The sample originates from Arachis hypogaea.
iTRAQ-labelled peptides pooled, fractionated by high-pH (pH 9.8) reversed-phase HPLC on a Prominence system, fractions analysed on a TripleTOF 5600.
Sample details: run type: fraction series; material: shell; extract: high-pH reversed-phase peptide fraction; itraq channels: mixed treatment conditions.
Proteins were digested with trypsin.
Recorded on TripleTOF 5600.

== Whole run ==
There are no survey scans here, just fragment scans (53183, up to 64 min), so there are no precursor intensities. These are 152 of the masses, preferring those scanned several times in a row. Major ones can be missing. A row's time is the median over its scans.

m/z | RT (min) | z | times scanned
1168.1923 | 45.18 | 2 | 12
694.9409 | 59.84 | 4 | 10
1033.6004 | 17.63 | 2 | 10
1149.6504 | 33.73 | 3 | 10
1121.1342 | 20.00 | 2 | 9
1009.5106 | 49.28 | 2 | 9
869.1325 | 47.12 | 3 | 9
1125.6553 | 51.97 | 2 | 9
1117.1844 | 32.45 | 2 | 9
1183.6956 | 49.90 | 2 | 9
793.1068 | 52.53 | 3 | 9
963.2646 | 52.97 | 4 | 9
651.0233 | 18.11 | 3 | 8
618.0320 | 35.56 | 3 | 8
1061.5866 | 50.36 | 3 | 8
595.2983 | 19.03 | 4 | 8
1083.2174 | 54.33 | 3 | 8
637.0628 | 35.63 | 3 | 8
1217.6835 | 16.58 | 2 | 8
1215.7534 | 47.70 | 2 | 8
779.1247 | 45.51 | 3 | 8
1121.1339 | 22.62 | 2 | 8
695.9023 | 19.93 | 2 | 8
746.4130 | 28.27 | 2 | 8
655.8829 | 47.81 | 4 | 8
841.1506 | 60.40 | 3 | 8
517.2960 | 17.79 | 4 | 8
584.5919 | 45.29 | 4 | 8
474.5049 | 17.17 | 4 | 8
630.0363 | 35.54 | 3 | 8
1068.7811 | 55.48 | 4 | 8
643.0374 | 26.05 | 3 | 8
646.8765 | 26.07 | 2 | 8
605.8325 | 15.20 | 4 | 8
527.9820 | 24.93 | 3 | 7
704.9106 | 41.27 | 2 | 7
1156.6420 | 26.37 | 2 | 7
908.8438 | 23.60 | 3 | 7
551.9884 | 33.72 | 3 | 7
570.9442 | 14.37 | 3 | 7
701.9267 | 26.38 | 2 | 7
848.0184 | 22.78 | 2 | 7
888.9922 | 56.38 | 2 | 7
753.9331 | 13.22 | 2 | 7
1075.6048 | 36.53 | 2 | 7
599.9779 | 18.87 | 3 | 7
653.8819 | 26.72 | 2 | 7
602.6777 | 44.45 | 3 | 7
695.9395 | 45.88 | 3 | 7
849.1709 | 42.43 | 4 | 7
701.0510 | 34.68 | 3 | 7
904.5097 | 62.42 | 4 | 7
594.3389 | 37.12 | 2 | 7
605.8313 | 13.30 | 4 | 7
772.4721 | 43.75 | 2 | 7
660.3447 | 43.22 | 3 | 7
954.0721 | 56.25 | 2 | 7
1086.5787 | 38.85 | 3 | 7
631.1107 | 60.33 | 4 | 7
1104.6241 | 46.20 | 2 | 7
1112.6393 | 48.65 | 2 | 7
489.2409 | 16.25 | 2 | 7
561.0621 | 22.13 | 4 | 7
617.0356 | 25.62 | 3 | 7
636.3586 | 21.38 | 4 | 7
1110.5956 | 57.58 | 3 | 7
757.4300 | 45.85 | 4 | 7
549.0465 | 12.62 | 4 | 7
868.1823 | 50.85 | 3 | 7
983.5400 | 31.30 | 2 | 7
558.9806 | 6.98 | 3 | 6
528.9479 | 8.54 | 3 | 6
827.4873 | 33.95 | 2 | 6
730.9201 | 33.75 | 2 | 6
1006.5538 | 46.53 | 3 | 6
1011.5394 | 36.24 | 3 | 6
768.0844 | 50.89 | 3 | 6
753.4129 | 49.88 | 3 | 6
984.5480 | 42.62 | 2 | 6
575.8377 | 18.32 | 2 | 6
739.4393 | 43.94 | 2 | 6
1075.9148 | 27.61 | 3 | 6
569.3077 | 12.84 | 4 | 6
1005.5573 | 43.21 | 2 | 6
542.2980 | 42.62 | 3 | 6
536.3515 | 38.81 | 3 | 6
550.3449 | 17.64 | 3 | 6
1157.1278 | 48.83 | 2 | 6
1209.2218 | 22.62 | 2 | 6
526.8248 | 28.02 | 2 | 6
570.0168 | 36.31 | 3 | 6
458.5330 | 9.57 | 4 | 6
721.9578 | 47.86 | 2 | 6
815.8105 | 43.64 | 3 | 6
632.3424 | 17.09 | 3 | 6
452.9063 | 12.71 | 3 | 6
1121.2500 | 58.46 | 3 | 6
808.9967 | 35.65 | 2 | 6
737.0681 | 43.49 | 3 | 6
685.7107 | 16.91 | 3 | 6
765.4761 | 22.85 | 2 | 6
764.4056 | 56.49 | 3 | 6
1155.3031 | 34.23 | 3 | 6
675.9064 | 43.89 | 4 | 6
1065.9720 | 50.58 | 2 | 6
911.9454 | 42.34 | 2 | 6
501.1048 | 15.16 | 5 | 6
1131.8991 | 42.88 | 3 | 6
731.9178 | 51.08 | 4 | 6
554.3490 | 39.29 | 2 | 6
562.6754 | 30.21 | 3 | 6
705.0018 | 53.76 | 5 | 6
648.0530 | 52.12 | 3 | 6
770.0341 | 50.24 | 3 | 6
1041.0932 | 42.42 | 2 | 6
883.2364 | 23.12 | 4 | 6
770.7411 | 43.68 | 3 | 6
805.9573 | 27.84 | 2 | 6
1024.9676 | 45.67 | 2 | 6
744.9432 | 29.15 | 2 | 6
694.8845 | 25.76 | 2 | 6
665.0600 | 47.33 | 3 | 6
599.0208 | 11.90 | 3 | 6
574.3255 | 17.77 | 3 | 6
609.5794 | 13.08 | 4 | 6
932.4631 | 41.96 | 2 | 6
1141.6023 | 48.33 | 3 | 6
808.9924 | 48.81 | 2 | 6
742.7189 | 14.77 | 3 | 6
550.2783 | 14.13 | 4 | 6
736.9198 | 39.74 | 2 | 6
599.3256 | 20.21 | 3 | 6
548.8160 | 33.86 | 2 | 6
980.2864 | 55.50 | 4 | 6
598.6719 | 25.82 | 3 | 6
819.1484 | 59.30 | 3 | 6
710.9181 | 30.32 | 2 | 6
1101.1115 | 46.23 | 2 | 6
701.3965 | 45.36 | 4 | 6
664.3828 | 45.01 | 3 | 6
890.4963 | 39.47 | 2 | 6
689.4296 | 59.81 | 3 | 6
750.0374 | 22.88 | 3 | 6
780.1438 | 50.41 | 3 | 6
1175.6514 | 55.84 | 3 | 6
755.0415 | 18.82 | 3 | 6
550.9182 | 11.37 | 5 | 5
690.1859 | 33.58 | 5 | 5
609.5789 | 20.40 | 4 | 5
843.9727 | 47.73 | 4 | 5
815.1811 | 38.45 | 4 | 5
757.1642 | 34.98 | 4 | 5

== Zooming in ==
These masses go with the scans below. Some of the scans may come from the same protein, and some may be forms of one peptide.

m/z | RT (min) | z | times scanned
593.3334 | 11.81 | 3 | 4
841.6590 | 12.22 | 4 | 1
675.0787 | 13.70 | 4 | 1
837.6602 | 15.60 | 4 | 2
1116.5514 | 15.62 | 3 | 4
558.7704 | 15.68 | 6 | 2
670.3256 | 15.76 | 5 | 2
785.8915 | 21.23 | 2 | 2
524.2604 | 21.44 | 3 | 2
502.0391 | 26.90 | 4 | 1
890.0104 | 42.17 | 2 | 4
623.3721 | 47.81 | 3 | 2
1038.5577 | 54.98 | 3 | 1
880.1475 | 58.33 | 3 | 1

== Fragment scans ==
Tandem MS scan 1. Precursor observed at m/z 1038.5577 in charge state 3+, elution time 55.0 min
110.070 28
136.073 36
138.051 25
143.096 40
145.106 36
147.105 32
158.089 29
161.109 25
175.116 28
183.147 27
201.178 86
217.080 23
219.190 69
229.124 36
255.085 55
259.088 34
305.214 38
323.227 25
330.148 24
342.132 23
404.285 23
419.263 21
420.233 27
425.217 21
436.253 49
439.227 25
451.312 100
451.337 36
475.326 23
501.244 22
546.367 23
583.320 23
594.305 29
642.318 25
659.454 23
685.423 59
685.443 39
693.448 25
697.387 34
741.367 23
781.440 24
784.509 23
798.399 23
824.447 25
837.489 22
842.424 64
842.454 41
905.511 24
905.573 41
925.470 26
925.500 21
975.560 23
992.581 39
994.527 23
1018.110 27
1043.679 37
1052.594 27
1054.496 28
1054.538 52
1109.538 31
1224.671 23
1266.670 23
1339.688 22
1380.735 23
Top hit: [+304.2054]-DSSFTPLMTLYLTDMTSPDEIK[+304.2054], probability 0.90
Source protein: Dihydroorotase, mitochondrial (Ahy_A08g040461, A0A445BZA4)
Interpreted peaks:
mz,ion
451.312,y1
842.424,b5
305.214,tag ion
136.073,imm(Y)
594.305,b3
420.233,b1
693.448,y3
905.511,y5
741.367,b4
1339.688,y9

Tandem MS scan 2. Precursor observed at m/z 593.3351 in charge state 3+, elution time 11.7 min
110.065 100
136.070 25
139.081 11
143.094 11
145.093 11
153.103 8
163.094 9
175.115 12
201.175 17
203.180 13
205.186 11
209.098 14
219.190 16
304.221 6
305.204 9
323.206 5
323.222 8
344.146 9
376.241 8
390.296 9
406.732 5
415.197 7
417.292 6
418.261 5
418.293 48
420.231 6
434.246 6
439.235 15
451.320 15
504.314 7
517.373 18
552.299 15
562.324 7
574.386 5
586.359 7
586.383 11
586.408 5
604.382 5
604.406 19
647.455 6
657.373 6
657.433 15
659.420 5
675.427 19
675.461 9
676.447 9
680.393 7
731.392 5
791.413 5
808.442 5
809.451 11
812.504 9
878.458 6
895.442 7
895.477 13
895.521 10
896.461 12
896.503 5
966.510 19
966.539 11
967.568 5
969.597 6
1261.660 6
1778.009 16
Top hit: [+304.2054]-LVSAHASQQIYTR, probability 0.99
Source protein: 40S ribosomal protein S25 (Ahy_A06g027509, A0A445CNW1)
Interpreted peaks:
mz,ion
966.510,y8
604.406,b3
517.373,b2
1778.009,precursor
552.299,y9++
439.235,y3
657.433,b4-H2O
895.477,y7
812.504,b5
415.197,int ASQQ
1261.660,y11
878.458,y7-NH3
808.442,y6
791.413,y6-NH3

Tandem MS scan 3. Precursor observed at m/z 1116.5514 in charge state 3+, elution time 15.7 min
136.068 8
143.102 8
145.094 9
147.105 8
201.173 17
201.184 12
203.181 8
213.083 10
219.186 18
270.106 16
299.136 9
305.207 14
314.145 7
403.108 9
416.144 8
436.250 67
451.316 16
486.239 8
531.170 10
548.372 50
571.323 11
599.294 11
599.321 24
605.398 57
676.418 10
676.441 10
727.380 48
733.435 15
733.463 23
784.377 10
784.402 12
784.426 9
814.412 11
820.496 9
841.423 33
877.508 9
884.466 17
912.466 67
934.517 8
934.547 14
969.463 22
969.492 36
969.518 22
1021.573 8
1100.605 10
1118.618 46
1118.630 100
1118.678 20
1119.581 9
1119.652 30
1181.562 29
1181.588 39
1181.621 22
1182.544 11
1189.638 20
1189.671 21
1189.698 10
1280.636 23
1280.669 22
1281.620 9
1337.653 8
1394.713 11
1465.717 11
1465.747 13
Top hit: [+304.2054]-MYQGGAGPDVGGAGAGDDDYAPSGGSGAGPK[+304.2054], probability 0.99
Source protein: Heat shock cognate 70 kDa protein (Ahy_A06g027863, A0A445CQ19)
Interpreted peaks:
mz,ion
436.250,b1
912.466,b6
605.398,y3
548.372,y2
727.380,b3
1118.618,y10
841.423,b5
1181.562,b9
599.321,b2
1280.636,b10
733.463,y5
969.463,b7
1189.638,y11
884.466,a6
451.316,y1
784.402,b4
571.323,a2
1465.717,b13
676.418,y4
1100.605,y10-H2O
299.136,int PSGG
820.496,y6
877.508,y7
1337.653,b11
1021.573,y9
934.517,y8
314.145,int QGGA

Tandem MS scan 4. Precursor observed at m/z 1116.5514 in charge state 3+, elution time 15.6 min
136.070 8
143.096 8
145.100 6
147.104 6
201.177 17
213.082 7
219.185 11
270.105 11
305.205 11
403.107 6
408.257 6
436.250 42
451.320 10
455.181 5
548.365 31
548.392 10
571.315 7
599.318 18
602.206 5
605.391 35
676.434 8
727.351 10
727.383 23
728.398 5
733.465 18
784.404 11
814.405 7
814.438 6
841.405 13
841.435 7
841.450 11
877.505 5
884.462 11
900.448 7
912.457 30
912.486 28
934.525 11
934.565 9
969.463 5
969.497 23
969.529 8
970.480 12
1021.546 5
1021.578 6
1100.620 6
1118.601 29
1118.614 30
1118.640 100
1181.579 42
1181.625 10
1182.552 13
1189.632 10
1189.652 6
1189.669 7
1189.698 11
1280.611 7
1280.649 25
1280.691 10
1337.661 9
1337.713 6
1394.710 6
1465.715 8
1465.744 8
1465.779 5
Same precursor as scan 3 and at about the same time. The peaks in common include scan 3's y2, y3, y4, y5, y7, y8, y10 and y11.
Top hit: [+304.2054]-MYQGGAGPDVGGAGAGDDDYAPSGGSGAGPK[+304.2054], probability 0.99
Source protein: Heat shock cognate 70 kDa protein (Ahy_A06g027863, A0A445CQ19)
Interpreted peaks:
mz,ion
1181.579,b9
436.250,b1
605.391,y3
548.365,y2
1118.614,y10
912.457,b6
727.383,b3
599.318,b2
733.465,y5
841.405,b5
934.525,y8
884.462,a6
784.404,b4
451.320,y1
1337.661,b11
1465.715,b13
676.434,y4
1280.611,b10
571.315,a2
1100.620,y10-H2O
1189.652,y11
408.257,a1
877.505,y7
969.463,b7
1021.546,y9

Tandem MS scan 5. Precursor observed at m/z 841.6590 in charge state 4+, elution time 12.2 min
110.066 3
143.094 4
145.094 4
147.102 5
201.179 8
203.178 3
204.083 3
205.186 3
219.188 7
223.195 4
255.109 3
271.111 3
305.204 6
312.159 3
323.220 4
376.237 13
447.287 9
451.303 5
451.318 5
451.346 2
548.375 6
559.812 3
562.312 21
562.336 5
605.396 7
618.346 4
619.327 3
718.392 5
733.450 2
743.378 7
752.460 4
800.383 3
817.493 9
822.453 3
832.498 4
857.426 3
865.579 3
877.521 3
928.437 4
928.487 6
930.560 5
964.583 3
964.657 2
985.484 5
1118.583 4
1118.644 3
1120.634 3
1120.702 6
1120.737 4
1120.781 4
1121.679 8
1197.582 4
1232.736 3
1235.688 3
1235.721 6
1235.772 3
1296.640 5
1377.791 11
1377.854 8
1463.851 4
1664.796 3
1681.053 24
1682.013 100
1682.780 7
Compared with scan 3, this peptide measures about 15.97 Da heavier. Recurring here: that scan's y1, y2, y3, y5 and y7. Shifted by that mass: that scan's b4 to 800.383, b6 to 928.437.
Top hit: [+304.2054]-M[+15.9949]YQGGAGPDVGGAGAGDDDYAPSGGSGAGPK[+304.2054], probability 0.90
Source protein: Heat shock cognate 70 kDa protein (Ahy_A06g027863, A0A445CQ19)
Interpreted peaks:
mz,ion
743.378,b3
605.396,y3
548.375,y2
1296.640,b10
985.484,b7
451.318,y1
1197.582,b9
928.437,b6
559.812,y10++
857.426,b5
800.383,b4
877.521,y7
733.450,y5

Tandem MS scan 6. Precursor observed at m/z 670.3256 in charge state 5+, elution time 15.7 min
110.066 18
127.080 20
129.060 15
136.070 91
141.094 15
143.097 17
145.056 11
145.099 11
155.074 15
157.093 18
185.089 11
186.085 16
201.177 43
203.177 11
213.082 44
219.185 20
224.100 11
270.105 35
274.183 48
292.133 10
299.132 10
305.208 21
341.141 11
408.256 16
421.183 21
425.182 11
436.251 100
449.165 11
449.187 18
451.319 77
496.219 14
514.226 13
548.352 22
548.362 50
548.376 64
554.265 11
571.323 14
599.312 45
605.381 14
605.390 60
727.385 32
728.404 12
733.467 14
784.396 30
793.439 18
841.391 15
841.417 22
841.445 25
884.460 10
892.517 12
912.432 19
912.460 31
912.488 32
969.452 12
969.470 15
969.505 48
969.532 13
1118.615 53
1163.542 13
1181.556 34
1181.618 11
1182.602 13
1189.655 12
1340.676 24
Same neutral mass as scan 3, in a different charge state and at about the same time. The peaks in common include scan 3's b6, b7, b9, y1, y2, y3, y10 and y11.
Top hit: [+304.2054]-MYQGGAGPDVGGAGAGDDDYAPSGGSGAGPK[+304.2054], probability 0.90
Source protein: Heat shock cognate 70 kDa protein (Ahy_A06g027863, A0A445CQ19)
Interpreted peaks:
mz,ion
436.251,b1
451.319,y1
548.376,y2
605.390,y3
1118.615,y10
599.312,b2
1181.556,b9
727.385,b3
912.460,b6
784.396,b4
841.417,b5
186.085,int GGA
408.256,a1
969.470,b7
571.323,a2
1163.542,b9-H2O
1189.655,y11
299.132,int PSGG
884.460,a6

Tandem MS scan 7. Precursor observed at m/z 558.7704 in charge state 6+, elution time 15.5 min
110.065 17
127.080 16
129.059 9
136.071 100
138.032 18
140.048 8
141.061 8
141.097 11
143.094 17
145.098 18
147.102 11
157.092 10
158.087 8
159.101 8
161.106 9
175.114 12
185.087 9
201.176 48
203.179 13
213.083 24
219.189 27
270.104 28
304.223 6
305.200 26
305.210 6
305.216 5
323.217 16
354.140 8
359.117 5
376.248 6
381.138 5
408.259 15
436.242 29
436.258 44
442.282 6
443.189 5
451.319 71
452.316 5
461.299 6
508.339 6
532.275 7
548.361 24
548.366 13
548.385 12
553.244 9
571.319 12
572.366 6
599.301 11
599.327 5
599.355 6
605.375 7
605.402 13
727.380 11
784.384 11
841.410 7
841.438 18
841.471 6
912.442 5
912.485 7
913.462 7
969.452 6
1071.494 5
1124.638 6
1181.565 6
Same neutral mass as scan 6, at another charge and at about the same time. Recurring here: scan 6's b3, b4, b5, b6, b9, y1, y2 and y3.
Top hit: [+304.2054]-MYQGGAGPDVGGAGAGDDDYAPSGGSGAGPK[+304.2054], probability 0.90
Source protein: Heat shock cognate 70 kDa protein (Ahy_A06g027863, A0A445CQ19)
Interpreted peaks:
mz,ion
451.319,y1
436.258,b1
408.259,a1
548.366,y2
605.402,y3
571.319,a2
727.380,b3
784.384,b4
841.410,b5
1181.565,b9
443.189,int PSGGSG
305.216,tag ion
599.327,b2
912.442,b6

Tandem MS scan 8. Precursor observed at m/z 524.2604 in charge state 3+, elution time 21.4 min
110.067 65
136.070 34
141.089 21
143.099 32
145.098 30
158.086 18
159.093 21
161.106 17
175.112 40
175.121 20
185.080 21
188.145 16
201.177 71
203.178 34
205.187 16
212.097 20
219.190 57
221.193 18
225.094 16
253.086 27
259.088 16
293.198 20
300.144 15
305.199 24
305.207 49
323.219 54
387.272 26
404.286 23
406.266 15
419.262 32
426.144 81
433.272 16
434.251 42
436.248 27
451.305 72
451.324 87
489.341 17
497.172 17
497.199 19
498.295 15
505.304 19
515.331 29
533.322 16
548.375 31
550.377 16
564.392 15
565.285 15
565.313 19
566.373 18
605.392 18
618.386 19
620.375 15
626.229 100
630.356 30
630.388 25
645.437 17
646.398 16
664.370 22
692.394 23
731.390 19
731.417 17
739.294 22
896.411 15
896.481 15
Top hit: [+42.0106]-MDHAELTTDQVLR, probability 0.99
Source protein: V-type proton ATPase subunit H (Ahy_B01g052559, A0A445APS4)
Interpreted peaks:
mz,ion
626.229,b5
426.144,b3
630.356,y5
515.331,y4
387.272,y3
739.294,b6
175.121,y1
497.172,b4
731.417,y6
498.295,y4-NH3

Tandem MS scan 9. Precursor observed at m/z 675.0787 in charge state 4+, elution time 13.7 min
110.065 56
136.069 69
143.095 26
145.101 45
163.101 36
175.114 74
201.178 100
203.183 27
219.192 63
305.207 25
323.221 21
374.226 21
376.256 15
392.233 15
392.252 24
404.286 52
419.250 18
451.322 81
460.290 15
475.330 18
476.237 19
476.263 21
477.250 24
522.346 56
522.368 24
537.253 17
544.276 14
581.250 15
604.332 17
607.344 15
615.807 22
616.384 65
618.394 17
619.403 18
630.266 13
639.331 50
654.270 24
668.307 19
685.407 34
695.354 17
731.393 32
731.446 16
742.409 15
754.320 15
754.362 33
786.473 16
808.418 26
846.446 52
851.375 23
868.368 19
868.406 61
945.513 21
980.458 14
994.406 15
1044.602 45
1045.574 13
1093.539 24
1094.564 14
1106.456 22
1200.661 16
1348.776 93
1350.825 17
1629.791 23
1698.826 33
Top hit: [+304.2054]-SSQSNLGDHVGDQSINDYSVDR, probability 0.90
Source protein: Enhancer of mRNA-decapping protein 4 WD40 repeat region domain-containing protein (Ahy_B01g051986, A0A445ANH3)
Interpreted peaks:
mz,ion
1698.826,b14-H2O
808.418,b5
392.252,b1
1093.539,b8
1629.791,b13
851.375,y15-H2O++
615.807,b9++
868.368,y7
607.344,b3

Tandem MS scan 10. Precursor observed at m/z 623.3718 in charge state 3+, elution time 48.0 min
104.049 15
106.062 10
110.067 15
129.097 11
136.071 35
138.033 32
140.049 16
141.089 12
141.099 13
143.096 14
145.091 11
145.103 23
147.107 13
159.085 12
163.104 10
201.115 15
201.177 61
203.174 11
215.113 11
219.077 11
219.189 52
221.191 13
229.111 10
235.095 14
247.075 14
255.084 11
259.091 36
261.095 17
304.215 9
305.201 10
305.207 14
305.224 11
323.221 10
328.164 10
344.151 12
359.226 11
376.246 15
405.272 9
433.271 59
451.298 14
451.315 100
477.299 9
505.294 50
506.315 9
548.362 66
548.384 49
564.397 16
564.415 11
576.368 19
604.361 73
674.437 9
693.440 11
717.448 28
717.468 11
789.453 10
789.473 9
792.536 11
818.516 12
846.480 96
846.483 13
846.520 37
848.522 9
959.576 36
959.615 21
Top hit: [+304.2054]-AEVLELMMVPK[+304.2054], probability 0.99
Source protein: DNA-directed RNA polymerase subunit (Ahy_Scaffold1g107163, A0A444WUU3)
Interpreted peaks:
mz,ion
451.315,y1
604.361,b3
548.362,y2
505.294,b2
959.576,b6
717.448,b4
576.368,a3
376.246,b1
846.483,b5
477.299,a2

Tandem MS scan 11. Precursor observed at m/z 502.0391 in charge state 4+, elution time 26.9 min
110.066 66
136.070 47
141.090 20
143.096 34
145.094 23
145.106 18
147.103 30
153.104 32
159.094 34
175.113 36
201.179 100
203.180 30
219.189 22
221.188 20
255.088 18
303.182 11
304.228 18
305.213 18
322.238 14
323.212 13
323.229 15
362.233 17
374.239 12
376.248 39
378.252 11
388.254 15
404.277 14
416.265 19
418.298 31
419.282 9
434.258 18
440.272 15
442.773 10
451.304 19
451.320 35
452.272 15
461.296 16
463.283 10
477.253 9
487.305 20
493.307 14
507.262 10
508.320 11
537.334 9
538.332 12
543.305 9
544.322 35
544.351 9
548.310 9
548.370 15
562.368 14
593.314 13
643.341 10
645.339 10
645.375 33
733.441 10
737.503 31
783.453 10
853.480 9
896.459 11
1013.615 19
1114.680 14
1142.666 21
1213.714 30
Top hit: [+304.2054]-K[+304.2054]FEEAFTGALQR, probability 0.99
Source protein: Enhancer of mRNA-decapping protein 4 WD40 repeat region domain-containing protein (Ahy_B01g051986, A0A445ANH3)
Interpreted peaks:
mz,ion
544.322,y5
645.375,y6
737.503,b1
1213.714,b5
1142.666,b4
487.305,y4
416.265,y3
1013.615,b3
305.213,tag ion
1114.680,a4
303.182,y2

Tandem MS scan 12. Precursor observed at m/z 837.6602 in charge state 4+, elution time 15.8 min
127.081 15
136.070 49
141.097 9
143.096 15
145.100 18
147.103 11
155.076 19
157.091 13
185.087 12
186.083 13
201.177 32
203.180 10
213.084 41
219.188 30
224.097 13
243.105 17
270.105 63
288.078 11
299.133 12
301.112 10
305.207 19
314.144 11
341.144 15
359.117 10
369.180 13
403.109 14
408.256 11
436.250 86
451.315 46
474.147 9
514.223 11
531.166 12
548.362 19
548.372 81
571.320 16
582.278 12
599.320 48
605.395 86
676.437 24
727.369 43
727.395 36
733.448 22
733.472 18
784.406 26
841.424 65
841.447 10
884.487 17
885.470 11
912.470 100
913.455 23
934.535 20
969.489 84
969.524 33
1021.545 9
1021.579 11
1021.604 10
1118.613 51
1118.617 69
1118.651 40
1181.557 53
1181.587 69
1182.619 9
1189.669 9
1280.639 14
The same neutral mass as scan 6, at another charge and at about the same time. The peaks in common include scan 6's b6, b7, b9, y1, y2, y3, y10 and y11.
Top hit: [+304.2054]-MYQGGAGPDVGGAGAGDDDYAPSGGSGAGPK[+304.2054], probability 0.99
Source protein: Heat shock cognate 70 kDa protein (Ahy_A06g027863, A0A445CQ19)
Interpreted peaks:
mz,ion
912.470,b6
605.395,y3
436.250,b1
969.489,b7
548.372,y2
841.424,b5
1181.557,b9
1118.613,y10
599.320,b2
451.315,y1
727.369,b3
784.406,b4
676.437,y4
733.448,y5
934.535,y8
571.320,a2
403.109,int GDDD
1280.639,b10
369.180,int GPDV
408.256,a1
1189.669,y11
1021.545,y9

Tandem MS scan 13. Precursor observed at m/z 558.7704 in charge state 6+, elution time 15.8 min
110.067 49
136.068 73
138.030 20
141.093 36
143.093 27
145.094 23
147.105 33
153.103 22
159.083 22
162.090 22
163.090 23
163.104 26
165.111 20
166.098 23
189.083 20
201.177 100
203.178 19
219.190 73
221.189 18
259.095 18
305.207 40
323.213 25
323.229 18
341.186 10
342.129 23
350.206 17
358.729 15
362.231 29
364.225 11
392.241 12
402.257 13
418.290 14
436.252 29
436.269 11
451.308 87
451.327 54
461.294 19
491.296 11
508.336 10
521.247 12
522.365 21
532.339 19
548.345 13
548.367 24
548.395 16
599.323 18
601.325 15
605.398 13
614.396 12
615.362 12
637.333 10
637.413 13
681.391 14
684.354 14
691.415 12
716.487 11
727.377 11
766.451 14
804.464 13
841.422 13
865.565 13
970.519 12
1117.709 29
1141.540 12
The same precursor as scan 7 and at about the same time. Recurring here: scan 7's b1, b2, b3, b5, y1, y2 and y3.
Top hit: [+304.2054]-MYQGGAGPDVGGAGAGDDDYAPSGGSGAGPK[+304.2054], probability 0.90
Source protein: Heat shock cognate 70 kDa protein (Ahy_A06g027863, A0A445CQ19)
Interpreted peaks:
mz,ion
451.327,y1
436.252,b1
548.367,y2
599.323,b2
605.398,y3
841.422,b5
1141.540,y23++
727.377,b3

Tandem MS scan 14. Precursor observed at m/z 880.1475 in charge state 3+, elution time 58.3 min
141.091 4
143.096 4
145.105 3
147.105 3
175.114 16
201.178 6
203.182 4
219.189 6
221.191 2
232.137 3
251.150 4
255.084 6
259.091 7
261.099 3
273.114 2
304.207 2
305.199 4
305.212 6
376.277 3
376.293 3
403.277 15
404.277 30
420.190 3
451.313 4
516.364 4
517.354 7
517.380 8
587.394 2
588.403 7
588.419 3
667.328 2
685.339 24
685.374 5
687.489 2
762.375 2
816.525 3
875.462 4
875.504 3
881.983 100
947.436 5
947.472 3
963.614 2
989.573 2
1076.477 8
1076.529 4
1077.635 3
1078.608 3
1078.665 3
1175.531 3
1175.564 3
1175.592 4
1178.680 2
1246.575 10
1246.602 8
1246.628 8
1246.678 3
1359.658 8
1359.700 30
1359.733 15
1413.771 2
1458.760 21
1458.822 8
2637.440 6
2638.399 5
Top hit: unassigned

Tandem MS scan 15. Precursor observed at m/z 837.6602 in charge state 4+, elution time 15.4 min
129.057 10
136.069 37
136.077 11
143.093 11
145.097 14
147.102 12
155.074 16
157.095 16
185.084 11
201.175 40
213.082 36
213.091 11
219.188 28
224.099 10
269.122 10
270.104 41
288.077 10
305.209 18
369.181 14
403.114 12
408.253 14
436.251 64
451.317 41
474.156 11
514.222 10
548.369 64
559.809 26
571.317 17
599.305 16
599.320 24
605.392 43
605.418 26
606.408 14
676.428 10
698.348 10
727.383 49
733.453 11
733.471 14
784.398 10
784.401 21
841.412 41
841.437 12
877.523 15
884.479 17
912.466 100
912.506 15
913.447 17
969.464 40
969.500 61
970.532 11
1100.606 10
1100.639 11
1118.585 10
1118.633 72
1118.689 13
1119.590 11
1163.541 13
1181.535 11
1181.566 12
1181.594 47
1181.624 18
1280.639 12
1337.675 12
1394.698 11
Same precursor as scan 12 and at about the same time. Shared peaks include that scan's b6, b9, b10, y1, y2, y3, y4 and y5.
Top hit: [+304.2054]-MYQGGAGPDVGGAGAGDDDYAPSGGSGAGPK[+304.2054], probability 0.99
Source protein: Heat shock cognate 70 kDa protein (Ahy_A06g027863, A0A445CQ19)
Interpreted peaks:
mz,ion
912.466,b6
436.251,b1
548.369,y2
727.383,b3
605.392,y3
841.412,b5
451.317,y1
969.464,b7
559.809,y10++
599.320,b2
571.317,a2
913.447,y17++
408.253,a1
1163.541,b9-H2O
1181.566,b9
1280.639,b10
136.077,imm(Y)
733.453,y5
1181.535,y24-NH3++
1100.606,y10-H2O
784.398,b4
676.428,y4

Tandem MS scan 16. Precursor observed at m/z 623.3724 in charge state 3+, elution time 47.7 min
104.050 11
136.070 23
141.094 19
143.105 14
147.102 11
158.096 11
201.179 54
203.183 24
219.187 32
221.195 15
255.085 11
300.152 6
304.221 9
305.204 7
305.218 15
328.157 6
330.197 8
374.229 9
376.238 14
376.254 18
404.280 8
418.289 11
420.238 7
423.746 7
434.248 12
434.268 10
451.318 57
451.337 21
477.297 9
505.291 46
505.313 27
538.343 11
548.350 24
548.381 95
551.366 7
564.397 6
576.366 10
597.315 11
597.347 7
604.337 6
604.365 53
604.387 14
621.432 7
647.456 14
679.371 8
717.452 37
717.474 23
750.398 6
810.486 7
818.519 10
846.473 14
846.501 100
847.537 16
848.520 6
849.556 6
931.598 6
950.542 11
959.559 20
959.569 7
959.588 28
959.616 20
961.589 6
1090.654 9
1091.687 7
The same precursor as scan 10 and at about the same time. Shared peaks include scan 10's b1, b2, b3, b4, b5, b6 and y1.
Top hit: [+304.2054]-AEVLELMMVPK[+304.2054], probability 0.99
Source protein: DNA-directed RNA polymerase subunit (Ahy_Scaffold1g107163, A0A444WUU3)
Interpreted peaks:
mz,ion
846.501,b5
548.381,y2
451.318,y1
604.365,b3
505.291,b2
717.452,b4
376.254,b1
305.218,tag ion
647.456,y3
104.050,imm(M)
576.366,a3
477.297,a2
959.569,b6

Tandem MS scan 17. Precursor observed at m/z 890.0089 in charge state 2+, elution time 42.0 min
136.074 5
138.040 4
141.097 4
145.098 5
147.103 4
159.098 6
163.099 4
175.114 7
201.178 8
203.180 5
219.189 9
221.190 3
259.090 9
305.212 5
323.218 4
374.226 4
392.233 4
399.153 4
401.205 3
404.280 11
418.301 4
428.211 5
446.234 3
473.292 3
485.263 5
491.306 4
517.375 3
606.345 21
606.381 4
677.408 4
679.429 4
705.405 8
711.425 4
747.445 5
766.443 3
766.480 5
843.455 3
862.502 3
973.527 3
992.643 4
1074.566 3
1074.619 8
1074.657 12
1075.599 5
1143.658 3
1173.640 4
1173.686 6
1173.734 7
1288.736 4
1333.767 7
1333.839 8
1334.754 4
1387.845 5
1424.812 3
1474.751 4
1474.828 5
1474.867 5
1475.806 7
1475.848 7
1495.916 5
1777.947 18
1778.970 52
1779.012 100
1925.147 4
Top hit: [+304.2054]-SVDVPLGTALEAFR, probability 0.60
Source protein: SWIRM domain-containing protein (Ahy_A05g023058, A0A445D2B9), if the peptide is right
Interpreted peaks:
mz,ion
606.345,b3
705.405,b4
305.212,tag ion
1173.640,y11
491.306,b2

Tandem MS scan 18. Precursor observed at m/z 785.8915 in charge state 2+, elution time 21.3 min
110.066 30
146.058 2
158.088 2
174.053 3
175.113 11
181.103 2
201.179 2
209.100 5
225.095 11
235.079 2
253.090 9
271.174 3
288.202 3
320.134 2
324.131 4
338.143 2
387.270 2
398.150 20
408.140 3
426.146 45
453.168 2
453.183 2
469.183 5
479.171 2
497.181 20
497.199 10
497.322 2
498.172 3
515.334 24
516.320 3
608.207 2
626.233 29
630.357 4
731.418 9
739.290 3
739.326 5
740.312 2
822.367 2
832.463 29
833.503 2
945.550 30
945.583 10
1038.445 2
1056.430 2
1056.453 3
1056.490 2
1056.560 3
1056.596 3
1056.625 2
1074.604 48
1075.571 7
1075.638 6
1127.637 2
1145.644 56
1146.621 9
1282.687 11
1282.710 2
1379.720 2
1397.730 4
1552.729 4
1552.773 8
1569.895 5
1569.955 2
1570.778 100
The same neutral mass as scan 8, at another charge and at about the same time. The peaks in common include scan 8's b3, b4, b5, y3, y4, y5 and y6.
Top hit: [+42.0106]-MDHAELTTDQVLR, probability 0.99
Source protein: V-type proton ATPase subunit H (Ahy_B01g052559, A0A445APS4)
Interpreted peaks:
mz,ion
1145.644,y10
1074.604,y9
426.146,b3
945.550,y8
626.233,b5
832.463,y7
515.334,y4
398.150,a3
497.181,b4
1282.687,y11
731.418,y6
739.326,b6
1397.730,y12
630.357,y5
324.131,int DHA
1056.560,y9-H2O
288.202,y2
408.140,b3-H2O
271.174,y2-NH3
479.171,b4-H2O
822.367,b7-H2O
1056.430,b9
387.270,y3
1038.445,b9-H2O
1127.637,y10-H2O
497.322,y4-H2O
608.207,b5-H2O
1379.720,y12-H2O

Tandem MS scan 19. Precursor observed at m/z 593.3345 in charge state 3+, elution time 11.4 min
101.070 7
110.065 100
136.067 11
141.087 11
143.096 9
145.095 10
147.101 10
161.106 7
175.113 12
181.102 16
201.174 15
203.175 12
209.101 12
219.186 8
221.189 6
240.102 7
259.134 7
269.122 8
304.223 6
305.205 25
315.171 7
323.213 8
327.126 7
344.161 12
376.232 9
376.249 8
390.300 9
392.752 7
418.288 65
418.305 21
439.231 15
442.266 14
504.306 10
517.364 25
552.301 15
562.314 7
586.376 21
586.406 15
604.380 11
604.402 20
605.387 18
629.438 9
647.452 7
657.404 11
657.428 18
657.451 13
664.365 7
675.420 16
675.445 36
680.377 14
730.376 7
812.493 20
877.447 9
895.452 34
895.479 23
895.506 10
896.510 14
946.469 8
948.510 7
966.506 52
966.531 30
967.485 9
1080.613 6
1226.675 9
Same precursor as scan 2 and at about the same time. Shared peaks include that scan's b2, b3, b5, y3 and y8.
Top hit: [+304.2054]-LVSAHASQQIYTR, probability 0.99
Source protein: 40S ribosomal protein S25 (Ahy_A06g027509, A0A445CNW1)
Interpreted peaks:
mz,ion
966.506,y8
675.445,b4
895.452,y7
517.364,b2
418.305,b1
586.376,b3-H2O
812.493,b5
604.402,b3
657.428,b4-H2O
439.231,y3
680.377,y5
442.266,b6++
1226.675,b9
390.300,a1
877.447,y7-H2O
101.070,imm(Q)
1080.613,b8-H2O

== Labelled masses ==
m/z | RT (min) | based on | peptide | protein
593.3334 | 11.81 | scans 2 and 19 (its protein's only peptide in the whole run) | [+304.2054]-LVSAHASQQIYTR | 40S ribosomal protein S25 (A0A445CNW1) (rests on one peptide)
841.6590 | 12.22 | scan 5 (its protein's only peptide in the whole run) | [+304.2054]-M[+15.9949]YQGGAGPDVGGAGAGDDDYAPSGGSGAGPK[+304.2054] | Heat shock cognate 70 kDa protein (A0A445CQ19) (rests on one peptide)
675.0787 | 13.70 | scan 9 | [+304.2054]-SSQSNLGDHVGDQSINDYSVDR | Enhancer of mRNA-decapping protein 4 WD40 repeat region domain-containing protein (A0A445ANH3)
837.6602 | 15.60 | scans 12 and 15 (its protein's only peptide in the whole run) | [+304.2054]-MYQGGAGPDVGGAGAGDDDYAPSGGSGAGPK[+304.2054] | Heat shock cognate 70 kDa protein (A0A445CQ19) (rests on one peptide)
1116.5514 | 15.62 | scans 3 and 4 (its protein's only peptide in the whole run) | [+304.2054]-MYQGGAGPDVGGAGAGDDDYAPSGGSGAGPK[+304.2054] | Heat shock cognate 70 kDa protein (A0A445CQ19) (rests on one peptide)
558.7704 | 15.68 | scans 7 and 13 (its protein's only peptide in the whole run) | [+304.2054]-MYQGGAGPDVGGAGAGDDDYAPSGGSGAGPK[+304.2054] | Heat shock cognate 70 kDa protein (A0A445CQ19) (rests on one peptide)
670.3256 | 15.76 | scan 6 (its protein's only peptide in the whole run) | [+304.2054]-MYQGGAGPDVGGAGAGDDDYAPSGGSGAGPK[+304.2054] | Heat shock cognate 70 kDa protein (A0A445CQ19) (rests on one peptide)
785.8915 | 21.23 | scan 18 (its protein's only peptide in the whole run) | [+42.0106]-MDHAELTTDQVLR | V-type proton ATPase subunit H (A0A445APS4) (rests on one peptide)
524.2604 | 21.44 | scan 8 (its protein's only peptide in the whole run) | [+42.0106]-MDHAELTTDQVLR | V-type proton ATPase subunit H (A0A445APS4) (rests on one peptide)
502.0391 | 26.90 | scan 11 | [+304.2054]-K[+304.2054]FEEAFTGALQR | Enhancer of mRNA-decapping protein 4 WD40 repeat region domain-containing protein (A0A445ANH3)
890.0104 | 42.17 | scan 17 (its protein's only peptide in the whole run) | [+304.2054]-SVDVPLGTALEAFR (uncertain) | SWIRM domain-containing protein (A0A445D2B9), if the peptide is right (rests on one peptide)
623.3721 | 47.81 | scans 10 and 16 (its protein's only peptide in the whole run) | [+304.2054]-AEVLELMMVPK[+304.2054] | DNA-directed RNA polymerase subunit (A0A444WUU3) (rests on one peptide)
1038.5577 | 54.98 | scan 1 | [+304.2054]-DSSFTPLMTLYLTDMTSPDEIK[+304.2054] | Dihydroorotase, mitochondrial (A0A445BZA4)
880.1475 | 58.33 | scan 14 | unknown | -

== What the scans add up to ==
- Scans 9 and 11: 2 peptides of Enhancer of mRNA-decapping protein 4 WD40 repeat region domain-containing protein (Ahy_B01g051986, A0A445ANH3). These scans cover residues 686-707 and 1250-1261 of its 2560 residues.